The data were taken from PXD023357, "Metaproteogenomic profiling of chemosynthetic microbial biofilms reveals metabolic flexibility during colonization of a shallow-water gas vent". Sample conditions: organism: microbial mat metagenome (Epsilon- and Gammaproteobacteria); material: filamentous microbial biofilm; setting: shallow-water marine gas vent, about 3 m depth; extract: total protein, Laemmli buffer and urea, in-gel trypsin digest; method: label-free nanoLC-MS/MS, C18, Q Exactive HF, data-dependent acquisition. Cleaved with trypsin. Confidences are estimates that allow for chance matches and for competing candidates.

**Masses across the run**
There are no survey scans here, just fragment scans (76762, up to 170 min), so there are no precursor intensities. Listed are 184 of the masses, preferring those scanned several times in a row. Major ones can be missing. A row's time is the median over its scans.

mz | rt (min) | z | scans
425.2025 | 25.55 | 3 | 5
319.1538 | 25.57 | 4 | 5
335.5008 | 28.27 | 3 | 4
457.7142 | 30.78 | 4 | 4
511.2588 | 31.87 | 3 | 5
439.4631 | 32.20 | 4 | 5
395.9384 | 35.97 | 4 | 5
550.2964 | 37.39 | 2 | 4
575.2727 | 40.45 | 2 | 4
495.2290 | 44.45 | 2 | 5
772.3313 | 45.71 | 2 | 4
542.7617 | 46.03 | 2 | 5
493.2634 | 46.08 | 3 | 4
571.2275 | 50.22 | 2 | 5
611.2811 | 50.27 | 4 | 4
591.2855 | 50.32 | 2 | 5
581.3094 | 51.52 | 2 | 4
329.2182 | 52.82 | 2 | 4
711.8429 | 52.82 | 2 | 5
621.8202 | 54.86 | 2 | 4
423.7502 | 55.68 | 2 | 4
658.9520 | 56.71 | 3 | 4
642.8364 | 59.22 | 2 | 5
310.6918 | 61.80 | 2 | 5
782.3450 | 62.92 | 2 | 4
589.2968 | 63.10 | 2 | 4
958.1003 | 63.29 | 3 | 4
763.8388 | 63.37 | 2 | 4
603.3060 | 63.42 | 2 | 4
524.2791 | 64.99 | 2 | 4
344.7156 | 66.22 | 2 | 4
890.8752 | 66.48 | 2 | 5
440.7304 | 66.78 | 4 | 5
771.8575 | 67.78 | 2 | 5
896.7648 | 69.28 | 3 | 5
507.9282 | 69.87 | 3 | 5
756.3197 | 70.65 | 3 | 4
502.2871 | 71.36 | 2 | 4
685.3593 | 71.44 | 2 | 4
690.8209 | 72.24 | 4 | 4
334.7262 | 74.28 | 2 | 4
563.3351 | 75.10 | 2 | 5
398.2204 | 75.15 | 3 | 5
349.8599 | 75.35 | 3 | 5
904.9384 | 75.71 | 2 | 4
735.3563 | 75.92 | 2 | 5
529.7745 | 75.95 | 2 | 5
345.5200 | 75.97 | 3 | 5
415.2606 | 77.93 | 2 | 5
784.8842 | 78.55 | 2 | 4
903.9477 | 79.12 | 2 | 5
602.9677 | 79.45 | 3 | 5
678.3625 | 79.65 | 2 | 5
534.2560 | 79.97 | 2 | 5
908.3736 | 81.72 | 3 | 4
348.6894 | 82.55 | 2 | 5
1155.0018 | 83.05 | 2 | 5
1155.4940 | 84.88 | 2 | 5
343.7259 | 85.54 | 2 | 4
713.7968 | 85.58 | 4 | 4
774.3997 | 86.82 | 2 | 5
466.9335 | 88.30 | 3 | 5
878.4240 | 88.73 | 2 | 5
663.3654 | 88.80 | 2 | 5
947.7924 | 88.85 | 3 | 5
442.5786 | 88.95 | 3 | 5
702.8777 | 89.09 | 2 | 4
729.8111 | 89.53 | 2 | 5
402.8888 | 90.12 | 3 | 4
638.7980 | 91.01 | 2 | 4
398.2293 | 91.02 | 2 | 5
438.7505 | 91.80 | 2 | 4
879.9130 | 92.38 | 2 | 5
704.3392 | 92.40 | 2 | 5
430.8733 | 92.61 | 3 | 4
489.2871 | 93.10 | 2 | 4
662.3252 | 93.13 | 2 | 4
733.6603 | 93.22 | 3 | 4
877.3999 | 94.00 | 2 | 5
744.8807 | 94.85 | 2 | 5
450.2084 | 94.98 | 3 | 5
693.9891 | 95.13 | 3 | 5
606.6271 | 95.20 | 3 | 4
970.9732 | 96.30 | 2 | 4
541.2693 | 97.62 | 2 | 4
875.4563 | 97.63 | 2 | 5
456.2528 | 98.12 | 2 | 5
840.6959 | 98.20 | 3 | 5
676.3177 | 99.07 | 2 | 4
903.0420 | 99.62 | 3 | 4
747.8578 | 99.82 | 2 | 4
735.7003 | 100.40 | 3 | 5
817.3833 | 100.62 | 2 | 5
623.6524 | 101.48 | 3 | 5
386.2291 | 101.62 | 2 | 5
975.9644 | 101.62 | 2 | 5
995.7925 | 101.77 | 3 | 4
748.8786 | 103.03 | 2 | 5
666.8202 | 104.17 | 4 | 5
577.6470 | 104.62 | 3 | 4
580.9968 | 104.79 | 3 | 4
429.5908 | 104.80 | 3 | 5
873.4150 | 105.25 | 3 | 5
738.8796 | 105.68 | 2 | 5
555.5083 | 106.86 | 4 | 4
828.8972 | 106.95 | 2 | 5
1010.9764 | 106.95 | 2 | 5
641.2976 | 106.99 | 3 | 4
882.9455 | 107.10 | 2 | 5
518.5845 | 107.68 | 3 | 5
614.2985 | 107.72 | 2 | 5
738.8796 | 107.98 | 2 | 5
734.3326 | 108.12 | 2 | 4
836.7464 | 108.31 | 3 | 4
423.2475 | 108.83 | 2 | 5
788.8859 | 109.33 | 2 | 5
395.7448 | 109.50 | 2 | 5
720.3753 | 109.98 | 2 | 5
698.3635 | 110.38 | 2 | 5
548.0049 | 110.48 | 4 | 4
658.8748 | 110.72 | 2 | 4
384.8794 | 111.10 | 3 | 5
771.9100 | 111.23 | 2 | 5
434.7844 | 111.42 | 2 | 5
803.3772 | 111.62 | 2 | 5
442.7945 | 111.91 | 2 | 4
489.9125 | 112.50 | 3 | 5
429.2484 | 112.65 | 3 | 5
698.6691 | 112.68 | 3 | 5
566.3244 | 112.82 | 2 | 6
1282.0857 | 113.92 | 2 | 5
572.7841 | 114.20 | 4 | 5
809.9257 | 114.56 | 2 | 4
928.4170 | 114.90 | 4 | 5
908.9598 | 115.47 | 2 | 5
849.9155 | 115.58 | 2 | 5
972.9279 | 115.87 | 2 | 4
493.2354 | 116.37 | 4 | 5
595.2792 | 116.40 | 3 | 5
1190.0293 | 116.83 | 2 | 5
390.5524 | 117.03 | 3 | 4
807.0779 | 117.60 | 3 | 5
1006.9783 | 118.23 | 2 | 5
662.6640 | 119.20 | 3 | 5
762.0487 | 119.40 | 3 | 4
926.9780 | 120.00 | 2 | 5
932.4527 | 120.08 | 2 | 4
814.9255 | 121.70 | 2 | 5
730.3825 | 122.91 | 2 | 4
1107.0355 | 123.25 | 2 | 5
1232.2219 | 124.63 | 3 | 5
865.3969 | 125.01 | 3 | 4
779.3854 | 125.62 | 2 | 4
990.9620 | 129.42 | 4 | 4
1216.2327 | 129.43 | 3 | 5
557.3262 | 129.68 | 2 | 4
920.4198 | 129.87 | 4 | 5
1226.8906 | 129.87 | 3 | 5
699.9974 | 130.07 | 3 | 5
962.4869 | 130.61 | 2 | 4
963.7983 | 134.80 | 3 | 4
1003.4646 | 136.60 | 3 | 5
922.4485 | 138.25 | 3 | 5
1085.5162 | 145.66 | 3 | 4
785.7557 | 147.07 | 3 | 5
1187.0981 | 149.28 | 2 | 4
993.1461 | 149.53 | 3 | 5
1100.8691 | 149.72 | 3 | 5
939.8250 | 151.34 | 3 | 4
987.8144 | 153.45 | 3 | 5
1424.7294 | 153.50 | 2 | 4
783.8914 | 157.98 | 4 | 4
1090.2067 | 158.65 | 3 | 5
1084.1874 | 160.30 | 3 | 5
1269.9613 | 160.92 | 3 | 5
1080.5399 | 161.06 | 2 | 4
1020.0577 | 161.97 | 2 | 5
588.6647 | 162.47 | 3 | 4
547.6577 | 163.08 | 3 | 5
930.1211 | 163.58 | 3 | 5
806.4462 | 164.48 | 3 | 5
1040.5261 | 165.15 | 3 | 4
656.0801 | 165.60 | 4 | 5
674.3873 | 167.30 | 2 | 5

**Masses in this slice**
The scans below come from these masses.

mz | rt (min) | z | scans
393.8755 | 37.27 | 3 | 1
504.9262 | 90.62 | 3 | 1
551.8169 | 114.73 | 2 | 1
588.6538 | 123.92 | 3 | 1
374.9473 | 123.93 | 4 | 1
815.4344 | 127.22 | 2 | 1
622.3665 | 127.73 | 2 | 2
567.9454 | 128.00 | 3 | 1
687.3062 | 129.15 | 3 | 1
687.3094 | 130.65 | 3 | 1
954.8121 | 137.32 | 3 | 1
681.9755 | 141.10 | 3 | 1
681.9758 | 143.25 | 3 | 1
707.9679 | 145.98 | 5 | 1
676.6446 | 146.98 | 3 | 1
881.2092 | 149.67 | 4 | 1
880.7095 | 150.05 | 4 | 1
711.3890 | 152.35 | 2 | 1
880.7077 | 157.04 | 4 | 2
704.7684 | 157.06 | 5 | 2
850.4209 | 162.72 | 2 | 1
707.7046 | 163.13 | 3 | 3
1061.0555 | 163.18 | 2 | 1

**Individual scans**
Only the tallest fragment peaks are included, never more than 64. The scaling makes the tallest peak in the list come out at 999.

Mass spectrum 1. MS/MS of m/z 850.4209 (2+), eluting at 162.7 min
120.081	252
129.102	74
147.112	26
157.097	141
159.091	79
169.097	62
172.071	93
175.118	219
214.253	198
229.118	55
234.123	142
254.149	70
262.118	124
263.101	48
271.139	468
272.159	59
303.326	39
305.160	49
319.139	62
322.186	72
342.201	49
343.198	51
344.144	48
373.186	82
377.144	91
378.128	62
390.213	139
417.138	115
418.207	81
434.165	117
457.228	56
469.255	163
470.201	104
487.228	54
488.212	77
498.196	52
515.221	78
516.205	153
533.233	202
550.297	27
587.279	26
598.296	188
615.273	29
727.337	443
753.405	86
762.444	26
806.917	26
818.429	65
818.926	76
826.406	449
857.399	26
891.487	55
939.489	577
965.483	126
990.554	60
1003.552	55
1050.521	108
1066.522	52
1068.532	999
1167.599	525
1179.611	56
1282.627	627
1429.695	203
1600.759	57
Annotation: [(1068.53, "y8+"), (1282.63, "y10+"), (939.49, "y7+"), (1167.60, "y9+"), (271.14, "b3+"), (826.41, "y6+"), (727.34, "y5+"), (120.08, "F immonium"), (175.12, "y1+"), (1429.70, "y11+"), (533.23, "b5+"), (598.30, "y4+"), (469.26, "y3+"), (516.21, "b5-NH3+"), (234.12, "int. NF-CO"), (157.10, "b2+"), (390.21, "a4+"), (262.12, "int. NF"), (434.17, "int. GNFD"), (1050.52, "y8-H2O+"), (172.07, "int. GN"), (377.14, "int. NFD"), (418.21, "b4+"), (515.22, "b5-H2O+"), (129.10, "a2+"), (322.19, "y2+"), (319.14, "int. GNF"), (1600.76, "y13+"), (457.23, "int. DVEL"), (229.12, "int. VE"), (305.16, "y2-NH3+"), (342.20, "int. VEL"), (344.14, "int. DVE"), (263.10, "int. FD"), (615.27, "b6-NH3+"), (857.40, "b8-NH3+")]
Top candidate: VGNFDVELVEEFFR
Match confidence: almost certain

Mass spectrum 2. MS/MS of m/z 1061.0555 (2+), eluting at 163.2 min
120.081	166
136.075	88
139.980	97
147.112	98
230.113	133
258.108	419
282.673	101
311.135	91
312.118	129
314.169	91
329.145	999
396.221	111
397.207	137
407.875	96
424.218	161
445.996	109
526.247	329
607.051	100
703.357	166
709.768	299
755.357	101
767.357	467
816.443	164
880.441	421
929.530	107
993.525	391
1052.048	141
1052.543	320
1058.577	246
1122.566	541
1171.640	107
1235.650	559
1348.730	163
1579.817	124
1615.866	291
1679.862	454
Annotation: [(329.15, "b3+"), (1235.65, "y11+"), (1122.57, "y10+"), (767.36, "y7+"), (1679.86, "y15+"), (880.44, "y8+"), (258.11, "b2+"), (993.53, "y9+"), (526.25, "b5-NH3+"), (1052.54, "precursor-NH3++"), (1615.87, "y15-CH4SO+"), (703.36, "y7-CH4SO+"), (816.44, "y8-CH4SO+"), (1348.73, "y12+"), (424.22, "b4-H2O+"), (1052.05, "precursor-H2O++"), (230.11, "a2+"), (312.12, "b3-NH3+"), (929.53, "y9-CH4SO+"), (755.36, "b7-H2O+"), (147.11, "y1+"), (311.14, "b3-H2O+"), (314.17, "int. EAI")]
Top candidate: QEAITTELIEIISGM[Oxidation]ESLK
Match confidence: almost certain

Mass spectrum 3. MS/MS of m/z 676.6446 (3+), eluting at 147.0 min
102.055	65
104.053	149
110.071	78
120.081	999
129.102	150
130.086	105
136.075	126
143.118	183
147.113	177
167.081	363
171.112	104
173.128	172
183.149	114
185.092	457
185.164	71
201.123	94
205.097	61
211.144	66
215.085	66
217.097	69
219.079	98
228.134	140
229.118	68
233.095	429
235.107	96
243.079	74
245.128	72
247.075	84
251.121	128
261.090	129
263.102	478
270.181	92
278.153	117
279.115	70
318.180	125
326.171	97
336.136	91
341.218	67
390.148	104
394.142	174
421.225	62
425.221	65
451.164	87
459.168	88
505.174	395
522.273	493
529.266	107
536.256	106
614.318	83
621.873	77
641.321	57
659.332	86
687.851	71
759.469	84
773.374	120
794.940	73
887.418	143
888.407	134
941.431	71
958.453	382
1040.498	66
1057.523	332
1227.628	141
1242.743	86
Annotation: [(120.08, "F immonium"), (522.27, "y4+"), (263.10, "int. FD"), (233.10, "a2+"), (505.17, "b4-H2O+"), (958.45, "y8+"), (1057.52, "y9+"), (143.12, "int. GI-CO"), (147.11, "y1+"), (394.14, "int. MFD"), (129.10, "y1-H2O+"), (104.05, "M immonium"), (887.42, "y7+"), (1227.63, "y11+"), (261.09, "b2+"), (251.12, "int. MF-CO"), (318.18, "int. FGI"), (773.37, "y6+"), (278.15, "y2+"), (529.27, "y9++"), (130.09, "y1-NH3+"), (171.11, "int. GI"), (390.15, "b3-H2O+"), (219.08, "int. DM-CO"), (235.11, "int. FD-CO"), (270.18, "int. GIV"), (336.14, "int. MFG"), (451.16, "int. DMFG"), (659.33, "y5+"), (247.08, "int. DM"), (614.32, "y11++"), (110.07, "H immonium"), (243.08, "b2-H2O+"), (245.13, "int. PF"), (941.43, "y8-NH3+"), (687.85, "y12++"), (279.12, "int. MF"), (341.22, "int. GIVA"), (1040.50, "y9-NH3+"), (425.22, "y3+"), (102.06, "a1+"), (205.10, "int. FG")]
Top candidate: EMFDMFGIVANNHPFMK
Match confidence: almost certain

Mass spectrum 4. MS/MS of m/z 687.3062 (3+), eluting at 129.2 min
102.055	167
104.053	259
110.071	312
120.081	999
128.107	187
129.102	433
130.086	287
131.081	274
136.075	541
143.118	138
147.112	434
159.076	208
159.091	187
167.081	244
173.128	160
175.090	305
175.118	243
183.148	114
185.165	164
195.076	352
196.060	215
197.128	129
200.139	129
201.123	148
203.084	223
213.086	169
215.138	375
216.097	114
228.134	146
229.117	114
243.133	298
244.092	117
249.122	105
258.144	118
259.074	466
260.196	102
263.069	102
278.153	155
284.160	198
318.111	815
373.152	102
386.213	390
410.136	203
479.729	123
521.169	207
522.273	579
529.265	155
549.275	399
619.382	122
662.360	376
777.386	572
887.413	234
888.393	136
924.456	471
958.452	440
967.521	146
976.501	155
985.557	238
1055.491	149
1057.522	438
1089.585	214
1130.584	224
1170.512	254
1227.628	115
Compared with scan 3, the neutral mass is about 31.98 Da heavier. Recurring here: that scan's y1+, y2+, y4+, y7+, y8+, y9+, y9++ and y11+.
Annotation: [(120.08, "F immonium"), (522.27, "y4+"), (259.07, "b2-H2O+"), (958.45, "y8+"), (1057.52, "y9+"), (147.11, "y1+"), (129.10, "y1-H2O+"), (110.07, "H immonium"), (130.09, "y1-NH3+"), (104.05, "M immonium"), (887.41, "y7+"), (521.17, "b4-H2O+"), (410.14, "int. M[Oxidation]FD"), (213.09, "b2-CH4SO+"), (102.06, "a1+"), (529.27, "y9++"), (278.15, "y2+"), (479.73, "y8++"), (1227.63, "y11+")]
Top candidate: EM[Oxidation]FDM[Oxidation]FGIVANNHPFMK
Match confidence: highly likely

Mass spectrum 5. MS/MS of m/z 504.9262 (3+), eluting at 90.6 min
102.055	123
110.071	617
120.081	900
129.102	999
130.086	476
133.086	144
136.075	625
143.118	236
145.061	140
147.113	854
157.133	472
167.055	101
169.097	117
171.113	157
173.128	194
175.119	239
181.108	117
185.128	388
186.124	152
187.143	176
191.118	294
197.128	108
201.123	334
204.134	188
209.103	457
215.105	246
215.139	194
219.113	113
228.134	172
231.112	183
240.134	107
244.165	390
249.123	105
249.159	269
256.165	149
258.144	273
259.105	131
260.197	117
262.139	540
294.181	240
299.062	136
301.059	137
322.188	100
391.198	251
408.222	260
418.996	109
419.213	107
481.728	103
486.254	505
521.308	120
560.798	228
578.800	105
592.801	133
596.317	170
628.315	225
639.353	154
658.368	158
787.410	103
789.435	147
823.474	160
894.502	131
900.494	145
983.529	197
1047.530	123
Annotation: [(129.10, "y1-H2O+"), (120.08, "F immonium"), (147.11, "y1+"), (110.07, "H immonium"), (130.09, "y1-NH3+"), (258.14, "b3+"), (408.22, "y3+"), (391.20, "y3-NH3+"), (294.18, "y2+"), (560.80, "y9-CH4SO++"), (628.32, "y10++"), (983.53, "y8-CH4SO+"), (596.32, "y10-CH4SO++"), (658.37, "y5+"), (900.49, "y7+"), (145.06, "b2+"), (592.80, "y9++"), (102.06, "E immonium"), (1047.53, "y8+"), (521.31, "y4+"), (419.21, "y10+++"), (240.13, "b3-H2O+"), (787.41, "y6+"), (322.19, "int. IAH")]
Top candidate: SGIAHM[Oxidation]LEHLNFK
Match confidence: almost certain

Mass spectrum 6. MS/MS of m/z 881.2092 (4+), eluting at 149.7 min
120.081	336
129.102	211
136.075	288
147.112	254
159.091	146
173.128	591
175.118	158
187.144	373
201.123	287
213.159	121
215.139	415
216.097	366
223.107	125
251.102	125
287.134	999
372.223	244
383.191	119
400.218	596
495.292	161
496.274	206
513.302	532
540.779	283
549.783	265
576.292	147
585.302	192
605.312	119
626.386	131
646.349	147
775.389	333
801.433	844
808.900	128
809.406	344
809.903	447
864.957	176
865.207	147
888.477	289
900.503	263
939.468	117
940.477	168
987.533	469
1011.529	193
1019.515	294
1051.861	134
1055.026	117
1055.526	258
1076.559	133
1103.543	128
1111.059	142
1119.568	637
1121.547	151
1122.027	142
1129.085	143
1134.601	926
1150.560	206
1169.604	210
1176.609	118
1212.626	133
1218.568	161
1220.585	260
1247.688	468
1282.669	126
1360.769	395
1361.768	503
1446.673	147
Annotation: [(1119.57, "y19++"), (987.53, "y8+"), (540.78, "b11-H2O++"), (549.78, "b11++"), (147.11, "y1+"), (372.22, "y3-NH3+"), (129.10, "a2+"), (1169.60, "b12+"), (1011.53, "y17++"), (585.30, "b12++"), (646.35, "y5+"), (576.29, "b12-H2O++"), (1111.06, "y19-NH3++"), (1282.67, "b13+")]
Top candidate: VGVLHSLSGTM[Oxidation]AISETTLKDTMLMLIDEQNKK with an M+2 precursor
Match confidence: about even

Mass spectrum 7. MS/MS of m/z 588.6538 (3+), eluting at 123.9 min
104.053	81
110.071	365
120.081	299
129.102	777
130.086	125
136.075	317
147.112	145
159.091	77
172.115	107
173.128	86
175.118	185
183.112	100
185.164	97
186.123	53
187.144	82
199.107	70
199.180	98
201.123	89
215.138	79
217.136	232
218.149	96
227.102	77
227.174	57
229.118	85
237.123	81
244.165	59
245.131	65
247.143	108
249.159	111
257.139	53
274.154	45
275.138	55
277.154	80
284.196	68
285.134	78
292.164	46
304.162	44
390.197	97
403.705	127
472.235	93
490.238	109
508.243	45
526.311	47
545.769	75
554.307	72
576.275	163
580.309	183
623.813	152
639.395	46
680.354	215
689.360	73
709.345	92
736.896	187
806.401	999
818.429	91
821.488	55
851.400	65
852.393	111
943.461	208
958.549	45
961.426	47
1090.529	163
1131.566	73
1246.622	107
Annotation: [(806.40, "y6+"), (110.07, "H immonium"), (136.08, "Y immonium"), (120.08, "F immonium"), (680.35, "y11++"), (943.46, "y7+"), (736.90, "y12++"), (175.12, "y1+"), (580.31, "y4+"), (1090.53, "y8+"), (623.81, "y10++"), (403.71, "y6++"), (249.16, "int. YL-CO"), (247.14, "int. VF"), (1246.62, "y10+"), (199.18, "int. LL-CO"), (472.24, "y7++"), (709.35, "y5+"), (818.43, "y13++"), (277.15, "int. YL"), (285.13, "int. FH"), (227.10, "int. PE"), (545.77, "y8++"), (199.11, "int. PE-CO"), (284.20, "int. LLG"), (227.17, "int. LL"), (275.14, "b2-NH3+"), (821.49, "b7+"), (257.14, "int. FH-CO"), (292.16, "b2+"), (958.55, "b8+"), (274.15, "b2-H2O+"), (304.16, "y2+")]
Top candidate: KYLLGVFHPEYIER
Match confidence: almost certain

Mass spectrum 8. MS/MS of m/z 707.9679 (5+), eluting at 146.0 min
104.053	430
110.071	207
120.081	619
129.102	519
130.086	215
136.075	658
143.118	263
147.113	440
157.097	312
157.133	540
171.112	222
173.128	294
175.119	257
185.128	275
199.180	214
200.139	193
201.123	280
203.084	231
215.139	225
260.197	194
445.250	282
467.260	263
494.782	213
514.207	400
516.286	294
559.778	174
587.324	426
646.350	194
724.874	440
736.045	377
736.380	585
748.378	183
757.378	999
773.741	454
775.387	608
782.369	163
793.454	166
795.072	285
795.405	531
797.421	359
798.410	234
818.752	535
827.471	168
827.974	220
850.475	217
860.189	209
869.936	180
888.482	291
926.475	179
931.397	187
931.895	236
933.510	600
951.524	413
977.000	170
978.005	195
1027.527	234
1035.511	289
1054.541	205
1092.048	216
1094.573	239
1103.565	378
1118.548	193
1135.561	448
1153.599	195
Annotation: [(757.38, "y19+++"), (933.51, "b10-H2O+"), (818.75, "y21+++"), (795.41, "y20+++ M+1"), (129.10, "a2+"), (1135.56, "y19++"), (147.11, "y1+"), (104.05, "M immonium"), (951.52, "b10+"), (1103.57, "y19-CH4SO++"), (157.10, "b2+"), (795.07, "y20+++"), (467.26, "b10-H2O++"), (1027.53, "y17++"), (850.48, "b9+"), (1092.05, "y18++"), (130.09, "y1-NH3+"), (110.07, "H immonium"), (1153.60, "b12+"), (646.35, "y5+"), (748.38, "y12++"), (869.94, "y14++"), (926.48, "y15++"), (977.00, "y16++"), (793.45, "b8+")]
Top candidate: VGVLHSLSGTMAISETTLKDTM[Oxidation]LM[Oxidation]LIDEQNKK
Match confidence: highly likely

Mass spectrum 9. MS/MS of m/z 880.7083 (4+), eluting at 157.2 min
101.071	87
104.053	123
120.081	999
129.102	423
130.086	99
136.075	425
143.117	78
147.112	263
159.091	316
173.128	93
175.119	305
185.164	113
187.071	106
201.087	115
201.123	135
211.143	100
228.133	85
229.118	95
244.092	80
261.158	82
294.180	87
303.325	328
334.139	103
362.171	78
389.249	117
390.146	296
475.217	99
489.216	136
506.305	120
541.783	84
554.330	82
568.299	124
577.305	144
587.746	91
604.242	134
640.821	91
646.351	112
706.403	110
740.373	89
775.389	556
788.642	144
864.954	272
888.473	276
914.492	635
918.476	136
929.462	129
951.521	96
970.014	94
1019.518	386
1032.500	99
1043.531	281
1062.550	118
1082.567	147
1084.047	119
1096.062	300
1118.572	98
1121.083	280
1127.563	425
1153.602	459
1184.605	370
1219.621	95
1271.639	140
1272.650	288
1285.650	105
Relative to scan 8, the neutral mass is about 16.00 Da lighter. The peaks in common include scan 8's b10+, b12+, y1+ and y5+. Shifted by that mass, divided by the ion's charge: scan 8's y12++ to 740.37, y15++ to 918.48, y17++ to 1019.52, y18++ to 1084.05, y19++ to 1127.56.
Annotation: [(1153.60, "b12+"), (1127.56, "y19++"), (129.10, "a2+"), (1019.52, "y17++"), (147.11, "y1+"), (1082.57, "b11+"), (577.31, "b12++"), (918.48, "y15++"), (568.30, "b12-H2O++"), (104.05, "M immonium"), (506.31, "b5+"), (1084.05, "y18++"), (1062.55, "b21-H2O++"), (389.25, "y3+"), (646.35, "y5+"), (130.09, "y1-NH3+"), (1118.57, "y9+"), (951.52, "b10+"), (1219.62, "y21++"), (740.37, "y12++"), (101.07, "Q immonium"), (541.78, "b11++"), (362.17, "int. TM[Oxidation]L")]
Top candidate: VGVLHSLSGTMAISETTLKDTM[Oxidation]LMLIDEQNKK
Match confidence: about even
Other candidates: VGVLHSLSGTMAISETTLKDTMLM[Oxidation]LIDEQNKK - less likely

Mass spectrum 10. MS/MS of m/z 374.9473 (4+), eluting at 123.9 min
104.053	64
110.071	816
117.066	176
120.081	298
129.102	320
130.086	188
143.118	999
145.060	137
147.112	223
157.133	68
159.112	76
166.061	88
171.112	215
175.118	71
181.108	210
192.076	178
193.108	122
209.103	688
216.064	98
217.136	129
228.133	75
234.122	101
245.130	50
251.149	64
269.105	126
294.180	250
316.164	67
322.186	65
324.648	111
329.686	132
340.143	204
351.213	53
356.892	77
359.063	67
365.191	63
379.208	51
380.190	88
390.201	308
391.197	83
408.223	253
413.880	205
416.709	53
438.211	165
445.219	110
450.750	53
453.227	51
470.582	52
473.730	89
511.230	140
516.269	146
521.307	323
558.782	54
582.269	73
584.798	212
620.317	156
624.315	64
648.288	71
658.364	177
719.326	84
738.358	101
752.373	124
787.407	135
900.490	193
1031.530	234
Relative to scan 5, this peptide measures about 16.00 Da lighter. Shared peaks include that scan's b2+, y1+, y2+, y3+, y4+, y5+, y6+ and y7+. Moved by the same mass, divided by the ion's charge: scan 5's y8+ to 1031.53, y9++ to 584.80, y10++ to 620.32, y10+++ to 413.88.
Annotation: [(143.12, "int. GI-CO"), (110.07, "H immonium"), (209.10, "int. AH"), (521.31, "y4+"), (129.10, "y1-H2O+"), (390.20, "y9+++"), (120.08, "F immonium"), (408.22, "y3+"), (294.18, "y2+"), (1031.53, "y8+"), (147.11, "y1+"), (171.11, "int. GI"), (584.80, "y9++"), (181.11, "int. AH-CO"), (413.88, "y10+++"), (340.14, "int. AHM"), (900.49, "y7+"), (130.09, "y1-NH3+"), (658.36, "y5+"), (117.07, "a2+"), (620.32, "y10++"), (516.27, "y8++"), (511.23, "int. HMLE"), (145.06, "b2+"), (787.41, "y6+"), (329.69, "y5++"), (217.14, "int. ML-CO"), (269.11, "int. HM"), (380.19, "int. LEH"), (391.20, "y3-NH3+"), (228.13, "int. LN"), (322.19, "int. IAH"), (104.05, "M immonium"), (251.15, "int. HL"), (365.19, "int. HLN"), (450.75, "y7++"), (470.58, "y12+++"), (379.21, "int. GIAH"), (453.23, "int. IAHM"), (245.13, "int. ML")]
Top candidate: SGIAHMLEHLNFK
Match confidence: almost certain

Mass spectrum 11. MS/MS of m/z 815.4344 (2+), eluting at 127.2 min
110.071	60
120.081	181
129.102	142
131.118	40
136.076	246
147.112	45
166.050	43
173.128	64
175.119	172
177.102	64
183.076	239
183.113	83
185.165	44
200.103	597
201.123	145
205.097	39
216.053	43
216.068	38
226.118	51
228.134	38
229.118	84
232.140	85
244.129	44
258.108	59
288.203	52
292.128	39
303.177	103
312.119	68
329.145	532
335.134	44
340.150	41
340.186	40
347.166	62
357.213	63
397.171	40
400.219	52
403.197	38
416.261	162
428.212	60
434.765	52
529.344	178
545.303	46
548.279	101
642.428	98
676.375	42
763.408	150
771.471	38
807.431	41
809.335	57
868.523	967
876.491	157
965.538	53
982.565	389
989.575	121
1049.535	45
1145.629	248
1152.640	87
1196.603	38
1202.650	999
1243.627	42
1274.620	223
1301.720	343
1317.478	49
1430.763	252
Annotation: [(1202.65, "y11+"), (868.52, "y8+"), (200.10, "b2+"), (329.15, "b3+"), (982.57, "y9+"), (1301.72, "y12+"), (1430.76, "y13+"), (1145.63, "y10+"), (136.08, "Y immonium"), (183.08, "b2-NH3+"), (529.34, "y5+"), (175.12, "y1+"), (416.26, "y4+"), (201.12, "int. EV-CO"), (303.18, "y3+"), (642.43, "y6+"), (232.14, "y2+"), (229.12, "int. EV"), (312.12, "b3-NH3+"), (428.21, "b4+"), (258.11, "int. QE"), (965.54, "y9-NH3+"), (400.22, "a4+"), (434.77, "y8++"), (335.13, "int. GYN"), (340.19, "int. PEI"), (771.47, "y7+"), (1196.60, "b11-H2O+")]
Top candidate: AQEVGYNPEIILAGR
Match confidence: almost certain

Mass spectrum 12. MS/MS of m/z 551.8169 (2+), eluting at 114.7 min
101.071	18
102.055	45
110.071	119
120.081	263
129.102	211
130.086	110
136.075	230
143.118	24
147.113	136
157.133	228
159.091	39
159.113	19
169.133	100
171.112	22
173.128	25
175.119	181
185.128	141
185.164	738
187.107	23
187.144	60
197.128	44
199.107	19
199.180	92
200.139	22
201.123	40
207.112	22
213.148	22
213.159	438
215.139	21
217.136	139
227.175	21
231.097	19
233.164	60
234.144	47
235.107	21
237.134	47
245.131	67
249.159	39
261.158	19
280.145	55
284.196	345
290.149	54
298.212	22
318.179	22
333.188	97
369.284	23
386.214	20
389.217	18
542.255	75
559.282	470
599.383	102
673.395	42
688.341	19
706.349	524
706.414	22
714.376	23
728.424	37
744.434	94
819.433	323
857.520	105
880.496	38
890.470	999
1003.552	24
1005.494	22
Annotation: [(890.47, "y8+"), (185.16, "a2+"), (706.35, "y6+"), (559.28, "y5+"), (213.16, "b2+"), (284.20, "b3+"), (819.43, "y7+"), (120.08, "F immonium"), (157.13, "int. IA-CO"), (175.12, "y1+"), (185.13, "int. IA"), (333.19, "y3+"), (542.26, "y5-NH3+"), (233.16, "int. IF-CO"), (280.15, "y5++"), (102.06, "E immonium"), (1003.55, "y9+"), (298.21, "int. IAI"), (688.34, "y6-H2O+"), (261.16, "int. IF")]
Top candidate: VIAIFPEGTR
Match confidence: almost certain

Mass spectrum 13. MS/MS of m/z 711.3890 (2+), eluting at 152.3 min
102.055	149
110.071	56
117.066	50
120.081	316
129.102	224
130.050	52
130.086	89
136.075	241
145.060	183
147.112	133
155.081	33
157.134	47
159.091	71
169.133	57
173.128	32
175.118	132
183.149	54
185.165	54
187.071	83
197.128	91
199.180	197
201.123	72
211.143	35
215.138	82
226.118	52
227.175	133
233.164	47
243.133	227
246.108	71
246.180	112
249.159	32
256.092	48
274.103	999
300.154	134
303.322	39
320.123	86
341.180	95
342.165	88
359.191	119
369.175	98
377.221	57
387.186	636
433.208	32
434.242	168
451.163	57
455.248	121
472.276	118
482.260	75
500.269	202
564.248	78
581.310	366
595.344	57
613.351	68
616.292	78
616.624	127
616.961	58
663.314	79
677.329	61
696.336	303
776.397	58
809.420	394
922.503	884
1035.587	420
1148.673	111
Annotation: [(274.10, "b3+"), (922.50, "y8+"), (387.19, "b4+"), (1035.59, "y9+"), (809.42, "y7+"), (581.31, "y5+"), (120.08, "F immonium"), (696.34, "y6+"), (243.13, "int. EL"), (129.10, "y1-H2O+"), (500.27, "b5+"), (199.18, "int. LI-CO"), (145.06, "b2+"), (434.24, "y4+"), (102.06, "E immonium"), (300.15, "int. GEL"), (227.18, "int. LI"), (147.11, "y1+"), (359.19, "a4+"), (472.28, "a5+"), (246.18, "y2+"), (1148.67, "y10+"), (369.18, "b4-H2O+"), (130.09, "y1-NH3+"), (320.12, "int. DFG"), (187.07, "int. GE"), (215.14, "int. EL-CO"), (482.26, "b5-H2O+"), (246.11, "a3+"), (613.35, "b6+"), (377.22, "y3+"), (595.34, "b6-H2O+"), (451.16, "int. DFGM"), (117.07, "a2+"), (256.09, "b3-H2O+"), (433.21, "int. LDFG")]
Top candidate: SGELILLDFGMVK
Match confidence: almost certain

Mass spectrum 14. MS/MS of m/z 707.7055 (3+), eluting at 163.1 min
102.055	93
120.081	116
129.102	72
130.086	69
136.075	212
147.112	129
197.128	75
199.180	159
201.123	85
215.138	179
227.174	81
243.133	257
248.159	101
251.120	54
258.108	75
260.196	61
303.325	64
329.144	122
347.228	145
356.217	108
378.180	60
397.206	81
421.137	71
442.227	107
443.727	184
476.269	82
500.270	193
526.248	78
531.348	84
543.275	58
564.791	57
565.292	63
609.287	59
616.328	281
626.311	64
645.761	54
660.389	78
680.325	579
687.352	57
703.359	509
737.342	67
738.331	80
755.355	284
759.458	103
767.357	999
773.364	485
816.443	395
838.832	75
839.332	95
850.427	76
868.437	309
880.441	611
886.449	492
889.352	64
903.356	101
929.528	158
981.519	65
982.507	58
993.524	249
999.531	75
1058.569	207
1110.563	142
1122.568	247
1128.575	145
The same neutral mass as scan 2, in a different charge state and at about the same time. Shared peaks include scan 2's b2+, b3+, y1+, y7+, y8+, y9+ and y10+.
Annotation: [(767.36, "y7+"), (880.44, "y8+"), (680.33, "y6+"), (703.36, "y7-CH4SO+"), (886.45, "b8+"), (773.36, "b7+"), (816.44, "y8-CH4SO+"), (868.44, "b8-H2O+"), (755.36, "b7-H2O+"), (616.33, "y6-CH4SO+"), (243.13, "int. EL"), (993.52, "y9+"), (1122.57, "y10+"), (1058.57, "y10-CH4SO+"), (215.14, "int. IT"), (199.18, "int. LI-CO"), (929.53, "y9-CH4SO+"), (1128.58, "b10+"), (347.23, "y3+"), (1110.56, "b10-H2O+"), (147.11, "y1+"), (329.14, "b3+"), (356.22, "int. ELI"), (442.23, "b4+"), (102.06, "E immonium"), (201.12, "int. IS"), (476.27, "y4+"), (227.17, "int. LI"), (526.25, "b5-NH3+"), (258.11, "b2+"), (999.53, "b9+"), (197.13, "int. IT-H2O"), (129.10, "y1-H2O+"), (421.14, "int. SGM[Oxidation]E"), (130.09, "y1-NH3+"), (981.52, "b9-H2O+"), (626.31, "b6-H2O+"), (260.20, "y2+"), (982.51, "b9-NH3+"), (543.28, "b5+")]
Top candidate: QEAITTELIEIISGM[Oxidation]ESLK
Match confidence: almost certain

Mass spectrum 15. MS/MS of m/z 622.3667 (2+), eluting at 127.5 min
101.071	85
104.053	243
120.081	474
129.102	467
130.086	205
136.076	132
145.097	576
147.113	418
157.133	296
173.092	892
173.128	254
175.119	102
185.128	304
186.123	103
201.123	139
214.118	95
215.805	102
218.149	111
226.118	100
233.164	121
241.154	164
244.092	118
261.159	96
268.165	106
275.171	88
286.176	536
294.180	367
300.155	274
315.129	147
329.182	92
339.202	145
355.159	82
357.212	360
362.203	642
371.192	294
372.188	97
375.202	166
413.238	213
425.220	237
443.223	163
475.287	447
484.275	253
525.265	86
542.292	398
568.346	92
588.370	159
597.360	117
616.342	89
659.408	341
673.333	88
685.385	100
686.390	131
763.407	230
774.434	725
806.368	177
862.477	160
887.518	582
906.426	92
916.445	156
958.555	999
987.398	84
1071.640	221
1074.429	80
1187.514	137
Annotation: [(958.56, "y9+"), (173.09, "b2+"), (774.43, "y7+"), (362.20, "y3+"), (887.52, "y8+"), (145.10, "a2+"), (286.18, "b3+"), (129.10, "y1-H2O+"), (475.29, "y4+"), (147.11, "y1+"), (357.21, "b4+"), (659.41, "y6+"), (185.13, "int. AI"), (157.13, "int. AI-CO"), (371.19, "int. AIDA"), (300.16, "int. AID"), (173.13, "int. IS-CO"), (1071.64, "y10+"), (413.24, "int. IAID"), (130.09, "y1-NH3+"), (588.37, "y5+"), (339.20, "b4-H2O+"), (201.12, "int. IS"), (268.17, "b3-H2O+"), (329.18, "int. ISQ"), (275.17, "y2+"), (101.07, "Q immonium")]
Top candidate: TAIAIDAIISQK
Match confidence: almost certain

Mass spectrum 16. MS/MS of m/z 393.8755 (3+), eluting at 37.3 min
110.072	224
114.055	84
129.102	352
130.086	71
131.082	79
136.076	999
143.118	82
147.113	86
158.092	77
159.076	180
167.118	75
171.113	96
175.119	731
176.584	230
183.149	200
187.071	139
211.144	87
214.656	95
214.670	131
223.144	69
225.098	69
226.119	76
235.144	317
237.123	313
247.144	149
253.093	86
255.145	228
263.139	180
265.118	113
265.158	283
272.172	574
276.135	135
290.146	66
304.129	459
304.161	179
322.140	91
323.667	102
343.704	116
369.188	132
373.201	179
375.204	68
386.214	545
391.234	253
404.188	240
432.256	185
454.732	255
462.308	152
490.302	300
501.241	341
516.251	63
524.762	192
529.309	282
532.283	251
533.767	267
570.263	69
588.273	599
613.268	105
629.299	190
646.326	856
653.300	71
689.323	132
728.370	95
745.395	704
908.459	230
Annotation: [(136.08, "Y immonium"), (175.12, "y1+"), (588.27, "y5+"), (272.17, "y2+"), (386.21, "y3+"), (501.24, "y4+"), (490.30, "b4+"), (391.23, "b3+"), (255.15, "y2-NH3+"), (462.31, "a4+"), (369.19, "y3-NH3+"), (689.32, "y6+"), (211.14, "b2-NH3+"), (158.09, "y1-NH3+"), (570.26, "y5-H2O+")]
Top candidate: KVYVTSDNPR with an M+1 precursor
Match confidence: highly likely

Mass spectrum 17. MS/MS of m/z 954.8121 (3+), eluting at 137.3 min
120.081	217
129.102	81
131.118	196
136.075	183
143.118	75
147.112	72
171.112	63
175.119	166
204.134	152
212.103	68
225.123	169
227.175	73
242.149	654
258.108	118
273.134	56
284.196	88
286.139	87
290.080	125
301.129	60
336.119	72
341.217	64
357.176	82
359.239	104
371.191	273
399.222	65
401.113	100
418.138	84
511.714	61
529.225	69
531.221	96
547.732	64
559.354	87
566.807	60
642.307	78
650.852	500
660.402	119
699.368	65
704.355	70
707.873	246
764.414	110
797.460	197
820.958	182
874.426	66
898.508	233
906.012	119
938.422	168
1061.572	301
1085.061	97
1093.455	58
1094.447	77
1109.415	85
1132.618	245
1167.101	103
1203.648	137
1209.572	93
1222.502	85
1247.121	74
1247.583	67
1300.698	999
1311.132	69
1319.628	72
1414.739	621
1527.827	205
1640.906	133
Annotation: [(1300.70, "y12+"), (242.15, "b2+"), (1414.74, "y13+"), (650.85, "y12++"), (1061.57, "y9+"), (371.19, "b3+"), (707.87, "y13++"), (898.51, "y8+"), (1527.83, "y14+"), (797.46, "y7+"), (136.08, "Y immonium"), (820.96, "y15++"), (225.12, "b2-NH3+"), (175.12, "y1+"), (1203.65, "y11+"), (1640.91, "y15+"), (290.08, "int. EC[Carbamidomethyl]"), (660.40, "y6+"), (906.01, "y17++"), (258.11, "int. QE"), (764.41, "y14++"), (359.24, "y3+"), (1085.06, "y21++"), (531.22, "b4+"), (284.20, "int. GII"), (286.14, "int. DGI"), (559.35, "y5+"), (1109.42, "b10+"), (1222.50, "b11+"), (418.14, "int. QEC[Carbamidomethyl]"), (357.18, "int. ADGI"), (143.12, "int. GI-CO"), (227.18, "int. II"), (336.12, "int. YGD"), (1311.13, "y24++"), (212.10, "int. NP"), (874.43, "y24+++"), (399.22, "int. DGII"), (341.22, "int. IIN"), (171.11, "int. GI"), (566.81, "y10++")]
Top candidate: LQEC[Carbamidomethyl]YGDADGIIINPAAYTHTSIAIR
Match confidence: almost certain

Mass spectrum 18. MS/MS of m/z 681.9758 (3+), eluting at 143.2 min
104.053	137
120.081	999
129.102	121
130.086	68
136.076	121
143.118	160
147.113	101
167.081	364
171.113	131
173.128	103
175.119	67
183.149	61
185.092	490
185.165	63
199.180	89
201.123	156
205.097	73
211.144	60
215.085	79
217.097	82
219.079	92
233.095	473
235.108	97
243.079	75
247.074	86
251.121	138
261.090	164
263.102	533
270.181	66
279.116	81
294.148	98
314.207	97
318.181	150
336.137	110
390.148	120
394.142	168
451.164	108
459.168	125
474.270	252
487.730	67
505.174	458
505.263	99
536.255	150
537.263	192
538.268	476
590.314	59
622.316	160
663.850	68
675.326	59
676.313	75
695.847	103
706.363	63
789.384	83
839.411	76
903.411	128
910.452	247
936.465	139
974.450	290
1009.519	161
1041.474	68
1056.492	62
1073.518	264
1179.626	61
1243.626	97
Relative to scan 3, the neutral mass is about 15.99 Da heavier. The peaks in common include scan 3's b2+ and y1+. Moved by the same mass: scan 3's y2+ to 294.15, y4+ to 538.27, y5+ to 675.33, y7+ to 903.41, y8+ to 974.45.
Annotation: [(120.08, "F immonium"), (263.10, "int. FD"), (538.27, "y4+"), (233.10, "a2+"), (505.17, "b4-H2O+"), (974.45, "y8+"), (1073.52, "y9+"), (474.27, "y4-CH4SO+"), (910.45, "y8-CH4SO+"), (537.26, "y9++"), (394.14, "int. MFD"), (261.09, "b2+"), (1009.52, "y9-CH4SO+"), (143.12, "int. GI-CO"), (622.32, "y11++"), (318.18, "int. FGI"), (251.12, "int. MF-CO"), (104.05, "M immonium"), (171.11, "int. GI"), (903.41, "y7+"), (129.10, "y1-H2O+"), (390.15, "b3-H2O+"), (336.14, "int. MFG"), (451.16, "int. DMFG"), (695.85, "y12++"), (147.11, "y1+"), (505.26, "y9-CH4SO++"), (294.15, "y2+"), (235.11, "int. FD-CO"), (1243.63, "y11+"), (219.08, "int. DM-CO"), (247.07, "int. DM"), (279.12, "int. MF"), (839.41, "y7-CH4SO+"), (243.08, "b2-H2O+"), (205.10, "int. FG"), (130.09, "y1-NH3+"), (663.85, "y12-CH4SO++"), (487.73, "y8++"), (270.18, "int. GIV"), (1056.49, "y9-NH3+"), (1179.63, "y11-CH4SO+"), (590.31, "y11-CH4SO++"), (675.33, "y5+")]
Top candidate: EMFDMFGIVANNHPFM[Oxidation]K
Match confidence: almost certain

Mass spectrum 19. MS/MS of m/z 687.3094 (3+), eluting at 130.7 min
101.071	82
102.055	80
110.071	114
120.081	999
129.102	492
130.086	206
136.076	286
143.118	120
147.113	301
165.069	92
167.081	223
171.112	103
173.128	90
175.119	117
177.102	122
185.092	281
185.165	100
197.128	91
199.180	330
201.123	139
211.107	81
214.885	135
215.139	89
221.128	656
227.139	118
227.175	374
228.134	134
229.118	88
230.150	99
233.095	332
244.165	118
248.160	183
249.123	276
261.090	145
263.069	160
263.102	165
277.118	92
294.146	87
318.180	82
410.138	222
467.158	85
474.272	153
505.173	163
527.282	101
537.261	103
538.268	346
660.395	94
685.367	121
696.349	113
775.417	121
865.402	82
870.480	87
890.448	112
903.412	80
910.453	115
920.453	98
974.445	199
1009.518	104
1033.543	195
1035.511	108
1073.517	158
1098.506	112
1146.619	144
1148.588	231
Annotation: [(120.08, "F immonium"), (129.10, "y1-H2O+"), (538.27, "y4+"), (233.10, "a2+"), (147.11, "y1+"), (410.14, "int. FDM[Oxidation]"), (130.09, "y1-NH3+"), (974.45, "y8+"), (505.17, "b4-H2O+"), (1073.52, "y9+"), (474.27, "y4-CH4SO+"), (261.09, "b2+"), (910.45, "y8-CH4SO+"), (110.07, "H immonium"), (1009.52, "y9-CH4SO+"), (537.26, "y9++"), (230.15, "y2-CH4SO+"), (277.12, "y2-NH3+"), (294.15, "y2+"), (467.16, "int. DM[Oxidation]FG"), (318.18, "int. FGI"), (102.06, "a1+"), (903.41, "y7+")]
Top candidate: EMFDM[Oxidation]FGIVANNHPFM[Oxidation]K
Match confidence: about even

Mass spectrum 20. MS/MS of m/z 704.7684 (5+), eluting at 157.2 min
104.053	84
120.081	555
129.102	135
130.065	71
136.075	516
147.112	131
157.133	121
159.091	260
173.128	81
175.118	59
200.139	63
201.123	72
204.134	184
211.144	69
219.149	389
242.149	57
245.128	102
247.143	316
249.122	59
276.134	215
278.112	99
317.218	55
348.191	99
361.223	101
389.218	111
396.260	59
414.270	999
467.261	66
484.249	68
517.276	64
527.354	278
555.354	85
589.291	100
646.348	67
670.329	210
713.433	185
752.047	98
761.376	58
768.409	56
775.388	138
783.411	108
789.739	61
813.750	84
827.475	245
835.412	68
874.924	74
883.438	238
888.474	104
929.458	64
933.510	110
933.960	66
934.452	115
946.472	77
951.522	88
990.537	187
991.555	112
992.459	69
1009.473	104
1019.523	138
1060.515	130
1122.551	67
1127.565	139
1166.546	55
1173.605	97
Annotation: [(1127.57, "y19++"), (1019.52, "y17++"), (129.10, "a2+"), (147.11, "y1+"), (933.51, "b10-H2O+"), (752.05, "y19+++"), (951.52, "b10+"), (104.05, "M immonium"), (646.35, "y5+"), (467.26, "b10-H2O++"), (789.74, "y20+++"), (761.38, "y6+")]
Top candidate: VGVLHSLSGTMAISETTLKDTMLM[Oxidation]LIDEQNKK
Match confidence: about even
Other candidates: VGVLHSLSGTMAISETTLKDTM[Oxidation]LMLIDEQNKK - less likely

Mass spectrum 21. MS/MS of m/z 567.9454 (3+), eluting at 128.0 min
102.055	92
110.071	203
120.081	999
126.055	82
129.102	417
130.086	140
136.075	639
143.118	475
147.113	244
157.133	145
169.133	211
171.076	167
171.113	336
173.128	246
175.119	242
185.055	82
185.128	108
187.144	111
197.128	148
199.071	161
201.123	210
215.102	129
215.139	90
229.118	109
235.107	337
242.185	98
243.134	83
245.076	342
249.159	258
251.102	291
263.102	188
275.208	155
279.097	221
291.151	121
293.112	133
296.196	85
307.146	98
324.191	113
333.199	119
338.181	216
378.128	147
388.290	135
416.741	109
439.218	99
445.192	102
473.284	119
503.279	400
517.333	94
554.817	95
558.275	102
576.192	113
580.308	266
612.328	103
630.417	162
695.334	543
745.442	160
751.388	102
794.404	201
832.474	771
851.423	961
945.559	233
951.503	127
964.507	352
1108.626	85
Annotation: [(120.08, "F immonium"), (832.47, "y7+"), (136.08, "Y immonium"), (129.10, "y1-H2O+"), (147.11, "y1+"), (945.56, "y8+"), (630.42, "y5+"), (199.07, "b2-H2O+"), (745.44, "y6+"), (275.21, "y2+"), (378.13, "int. DFD"), (130.09, "y1-NH3+"), (388.29, "y3+"), (473.28, "y8++"), (576.19, "b5-H2O+"), (416.74, "y7++"), (612.33, "y10++"), (445.19, "int. SN[Deamidated]LE"), (554.82, "y9++"), (517.33, "y4+"), (102.06, "a1+"), (1108.63, "y9+")]
Top candidate: ESDFDYISN[Deamidated]LELKK
Match confidence: almost certain

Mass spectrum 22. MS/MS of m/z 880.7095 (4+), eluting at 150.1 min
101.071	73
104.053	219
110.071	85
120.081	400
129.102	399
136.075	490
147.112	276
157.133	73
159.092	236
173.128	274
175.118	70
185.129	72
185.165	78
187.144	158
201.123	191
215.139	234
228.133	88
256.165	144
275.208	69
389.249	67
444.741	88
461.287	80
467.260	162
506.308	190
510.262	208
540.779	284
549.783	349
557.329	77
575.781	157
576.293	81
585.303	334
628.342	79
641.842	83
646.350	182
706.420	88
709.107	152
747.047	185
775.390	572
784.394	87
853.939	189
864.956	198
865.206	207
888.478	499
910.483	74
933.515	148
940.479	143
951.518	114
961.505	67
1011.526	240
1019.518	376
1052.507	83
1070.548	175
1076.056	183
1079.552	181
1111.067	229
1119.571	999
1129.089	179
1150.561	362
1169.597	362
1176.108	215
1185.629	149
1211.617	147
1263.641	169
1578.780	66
Relative to scan 8, the neutral mass is about 15.99 Da lighter. The peaks in common include that scan's b10+, y1+ and y5+.
Annotation: [(1119.57, "y19++"), (129.10, "a2+"), (1169.60, "b12+"), (549.78, "b11++"), (585.30, "b12++"), (540.78, "b11-H2O++"), (147.11, "y1+"), (173.13, "int. SL-CO"), (1011.53, "y17++"), (215.14, "int. TL"), (1111.07, "y19-NH3++"), (104.05, "M immonium"), (1176.11, "y20++"), (201.12, "int. SL"), (506.31, "b5+"), (853.94, "y14++"), (1076.06, "y18++"), (646.35, "y5+"), (1079.55, "b21++"), (1070.55, "b21-H2O++"), (467.26, "b10-H2O++"), (187.14, "int. TL-CO"), (933.52, "b10-H2O+"), (1211.62, "y21++"), (256.17, "b3+"), (951.52, "b10+"), (706.42, "b7+"), (110.07, "H immonium"), (641.84, "b13++"), (576.29, "b12-H2O++"), (628.34, "y5-H2O+"), (910.48, "y15++"), (101.07, "Q immonium"), (157.13, "int. AI-CO"), (185.13, "int. AI"), (275.21, "y2+"), (389.25, "y3+"), (1578.78, "y13+")]
Top candidate: VGVLHSLSGTM[Oxidation]AISETTLKDTMLMLIDEQNKK
Match confidence: almost certain

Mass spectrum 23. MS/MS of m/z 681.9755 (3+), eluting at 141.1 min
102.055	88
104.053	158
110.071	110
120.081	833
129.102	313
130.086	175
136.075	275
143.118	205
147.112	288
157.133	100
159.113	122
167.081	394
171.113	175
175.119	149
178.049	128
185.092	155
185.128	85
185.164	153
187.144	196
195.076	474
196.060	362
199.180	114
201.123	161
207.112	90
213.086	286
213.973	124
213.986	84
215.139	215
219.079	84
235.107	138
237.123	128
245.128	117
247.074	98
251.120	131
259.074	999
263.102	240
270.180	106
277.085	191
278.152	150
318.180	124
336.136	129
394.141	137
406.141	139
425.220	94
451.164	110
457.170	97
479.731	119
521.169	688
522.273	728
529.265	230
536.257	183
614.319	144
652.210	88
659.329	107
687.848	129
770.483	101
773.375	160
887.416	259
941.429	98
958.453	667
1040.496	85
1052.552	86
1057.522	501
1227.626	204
Relative to scan 4, this peptide measures about 15.99 Da lighter. Shared peaks include that scan's y2+, y4+, y7+, y8+, y8++, y9+, y9++ and y11+.
Annotation: [(259.07, "b2-H2O+"), (120.08, "F immonium"), (522.27, "y4+"), (521.17, "b4-H2O+"), (958.45, "y8+"), (1057.52, "y9+"), (129.10, "y1-H2O+"), (147.11, "y1+"), (213.09, "b2-CH4SO+"), (887.42, "y7+"), (263.10, "int. FD"), (529.27, "y9++"), (143.12, "int. GI-CO"), (1227.63, "y11+"), (277.09, "b2+"), (130.09, "y1-NH3+"), (171.11, "int. GI"), (773.38, "y6+"), (104.05, "M immonium"), (278.15, "y2+"), (614.32, "y11++"), (406.14, "b3-H2O+"), (235.11, "int. FD-CO"), (394.14, "int. FDM"), (687.85, "y12++"), (336.14, "int. MFG"), (318.18, "int. FGI"), (479.73, "y8++"), (245.13, "int. PF"), (451.16, "int. DMFG"), (110.07, "H immonium"), (659.33, "y5+"), (270.18, "int. GIV"), (941.43, "y8-NH3+"), (247.07, "int. DM"), (425.22, "y3+"), (102.06, "a1+"), (652.21, "b5-H2O+"), (1040.50, "y9-NH3+"), (219.08, "int. DM-CO")]
Top candidate: EM[Oxidation]FDMFGIVANNHPFMK
Match confidence: almost certain

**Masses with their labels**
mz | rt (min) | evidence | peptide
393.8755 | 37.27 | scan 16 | KVYVTSDNPR with an M+1 precursor
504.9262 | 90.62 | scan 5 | SGIAHM[Oxidation]LEHLNFK
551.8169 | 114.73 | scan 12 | VIAIFPEGTR
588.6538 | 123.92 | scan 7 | KYLLGVFHPEYIER
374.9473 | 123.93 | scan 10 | SGIAHMLEHLNFK
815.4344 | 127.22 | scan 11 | AQEVGYNPEIILAGR
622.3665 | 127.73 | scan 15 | TAIAIDAIISQK
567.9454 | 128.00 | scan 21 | ESDFDYISN[Deamidated]LELKK
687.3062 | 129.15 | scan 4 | EM[Oxidation]FDM[Oxidation]FGIVANNHPFMK
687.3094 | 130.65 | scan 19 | EMFDM[Oxidation]FGIVANNHPFM[Oxidation]K (only a guess)
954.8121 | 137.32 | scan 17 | LQEC[Carbamidomethyl]YGDADGIIINPAAYTHTSIAIR
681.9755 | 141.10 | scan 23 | EM[Oxidation]FDMFGIVANNHPFMK
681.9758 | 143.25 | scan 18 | EMFDMFGIVANNHPFM[Oxidation]K
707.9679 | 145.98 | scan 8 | VGVLHSLSGTMAISETTLKDTM[Oxidation]LM[Oxidation]LIDEQNKK
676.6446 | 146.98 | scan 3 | EMFDMFGIVANNHPFMK
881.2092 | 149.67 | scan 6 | VGVLHSLSGTM[Oxidation]AISETTLKDTMLMLIDEQNKK with an M+2 precursor (uncertain)
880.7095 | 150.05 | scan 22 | VGVLHSLSGTM[Oxidation]AISETTLKDTMLMLIDEQNKK
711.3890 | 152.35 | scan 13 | SGELILLDFGMVK
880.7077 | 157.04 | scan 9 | VGVLHSLSGTMAISETTLKDTM[Oxidation]LMLIDEQNKK (site uncertain)
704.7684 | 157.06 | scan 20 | VGVLHSLSGTMAISETTLKDTMLM[Oxidation]LIDEQNKK (only a guess)
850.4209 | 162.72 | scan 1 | VGNFDVELVEEFFR
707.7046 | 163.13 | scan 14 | QEAITTELIEIISGM[Oxidation]ESLK
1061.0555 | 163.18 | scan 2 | QEAITTELIEIISGM[Oxidation]ESLK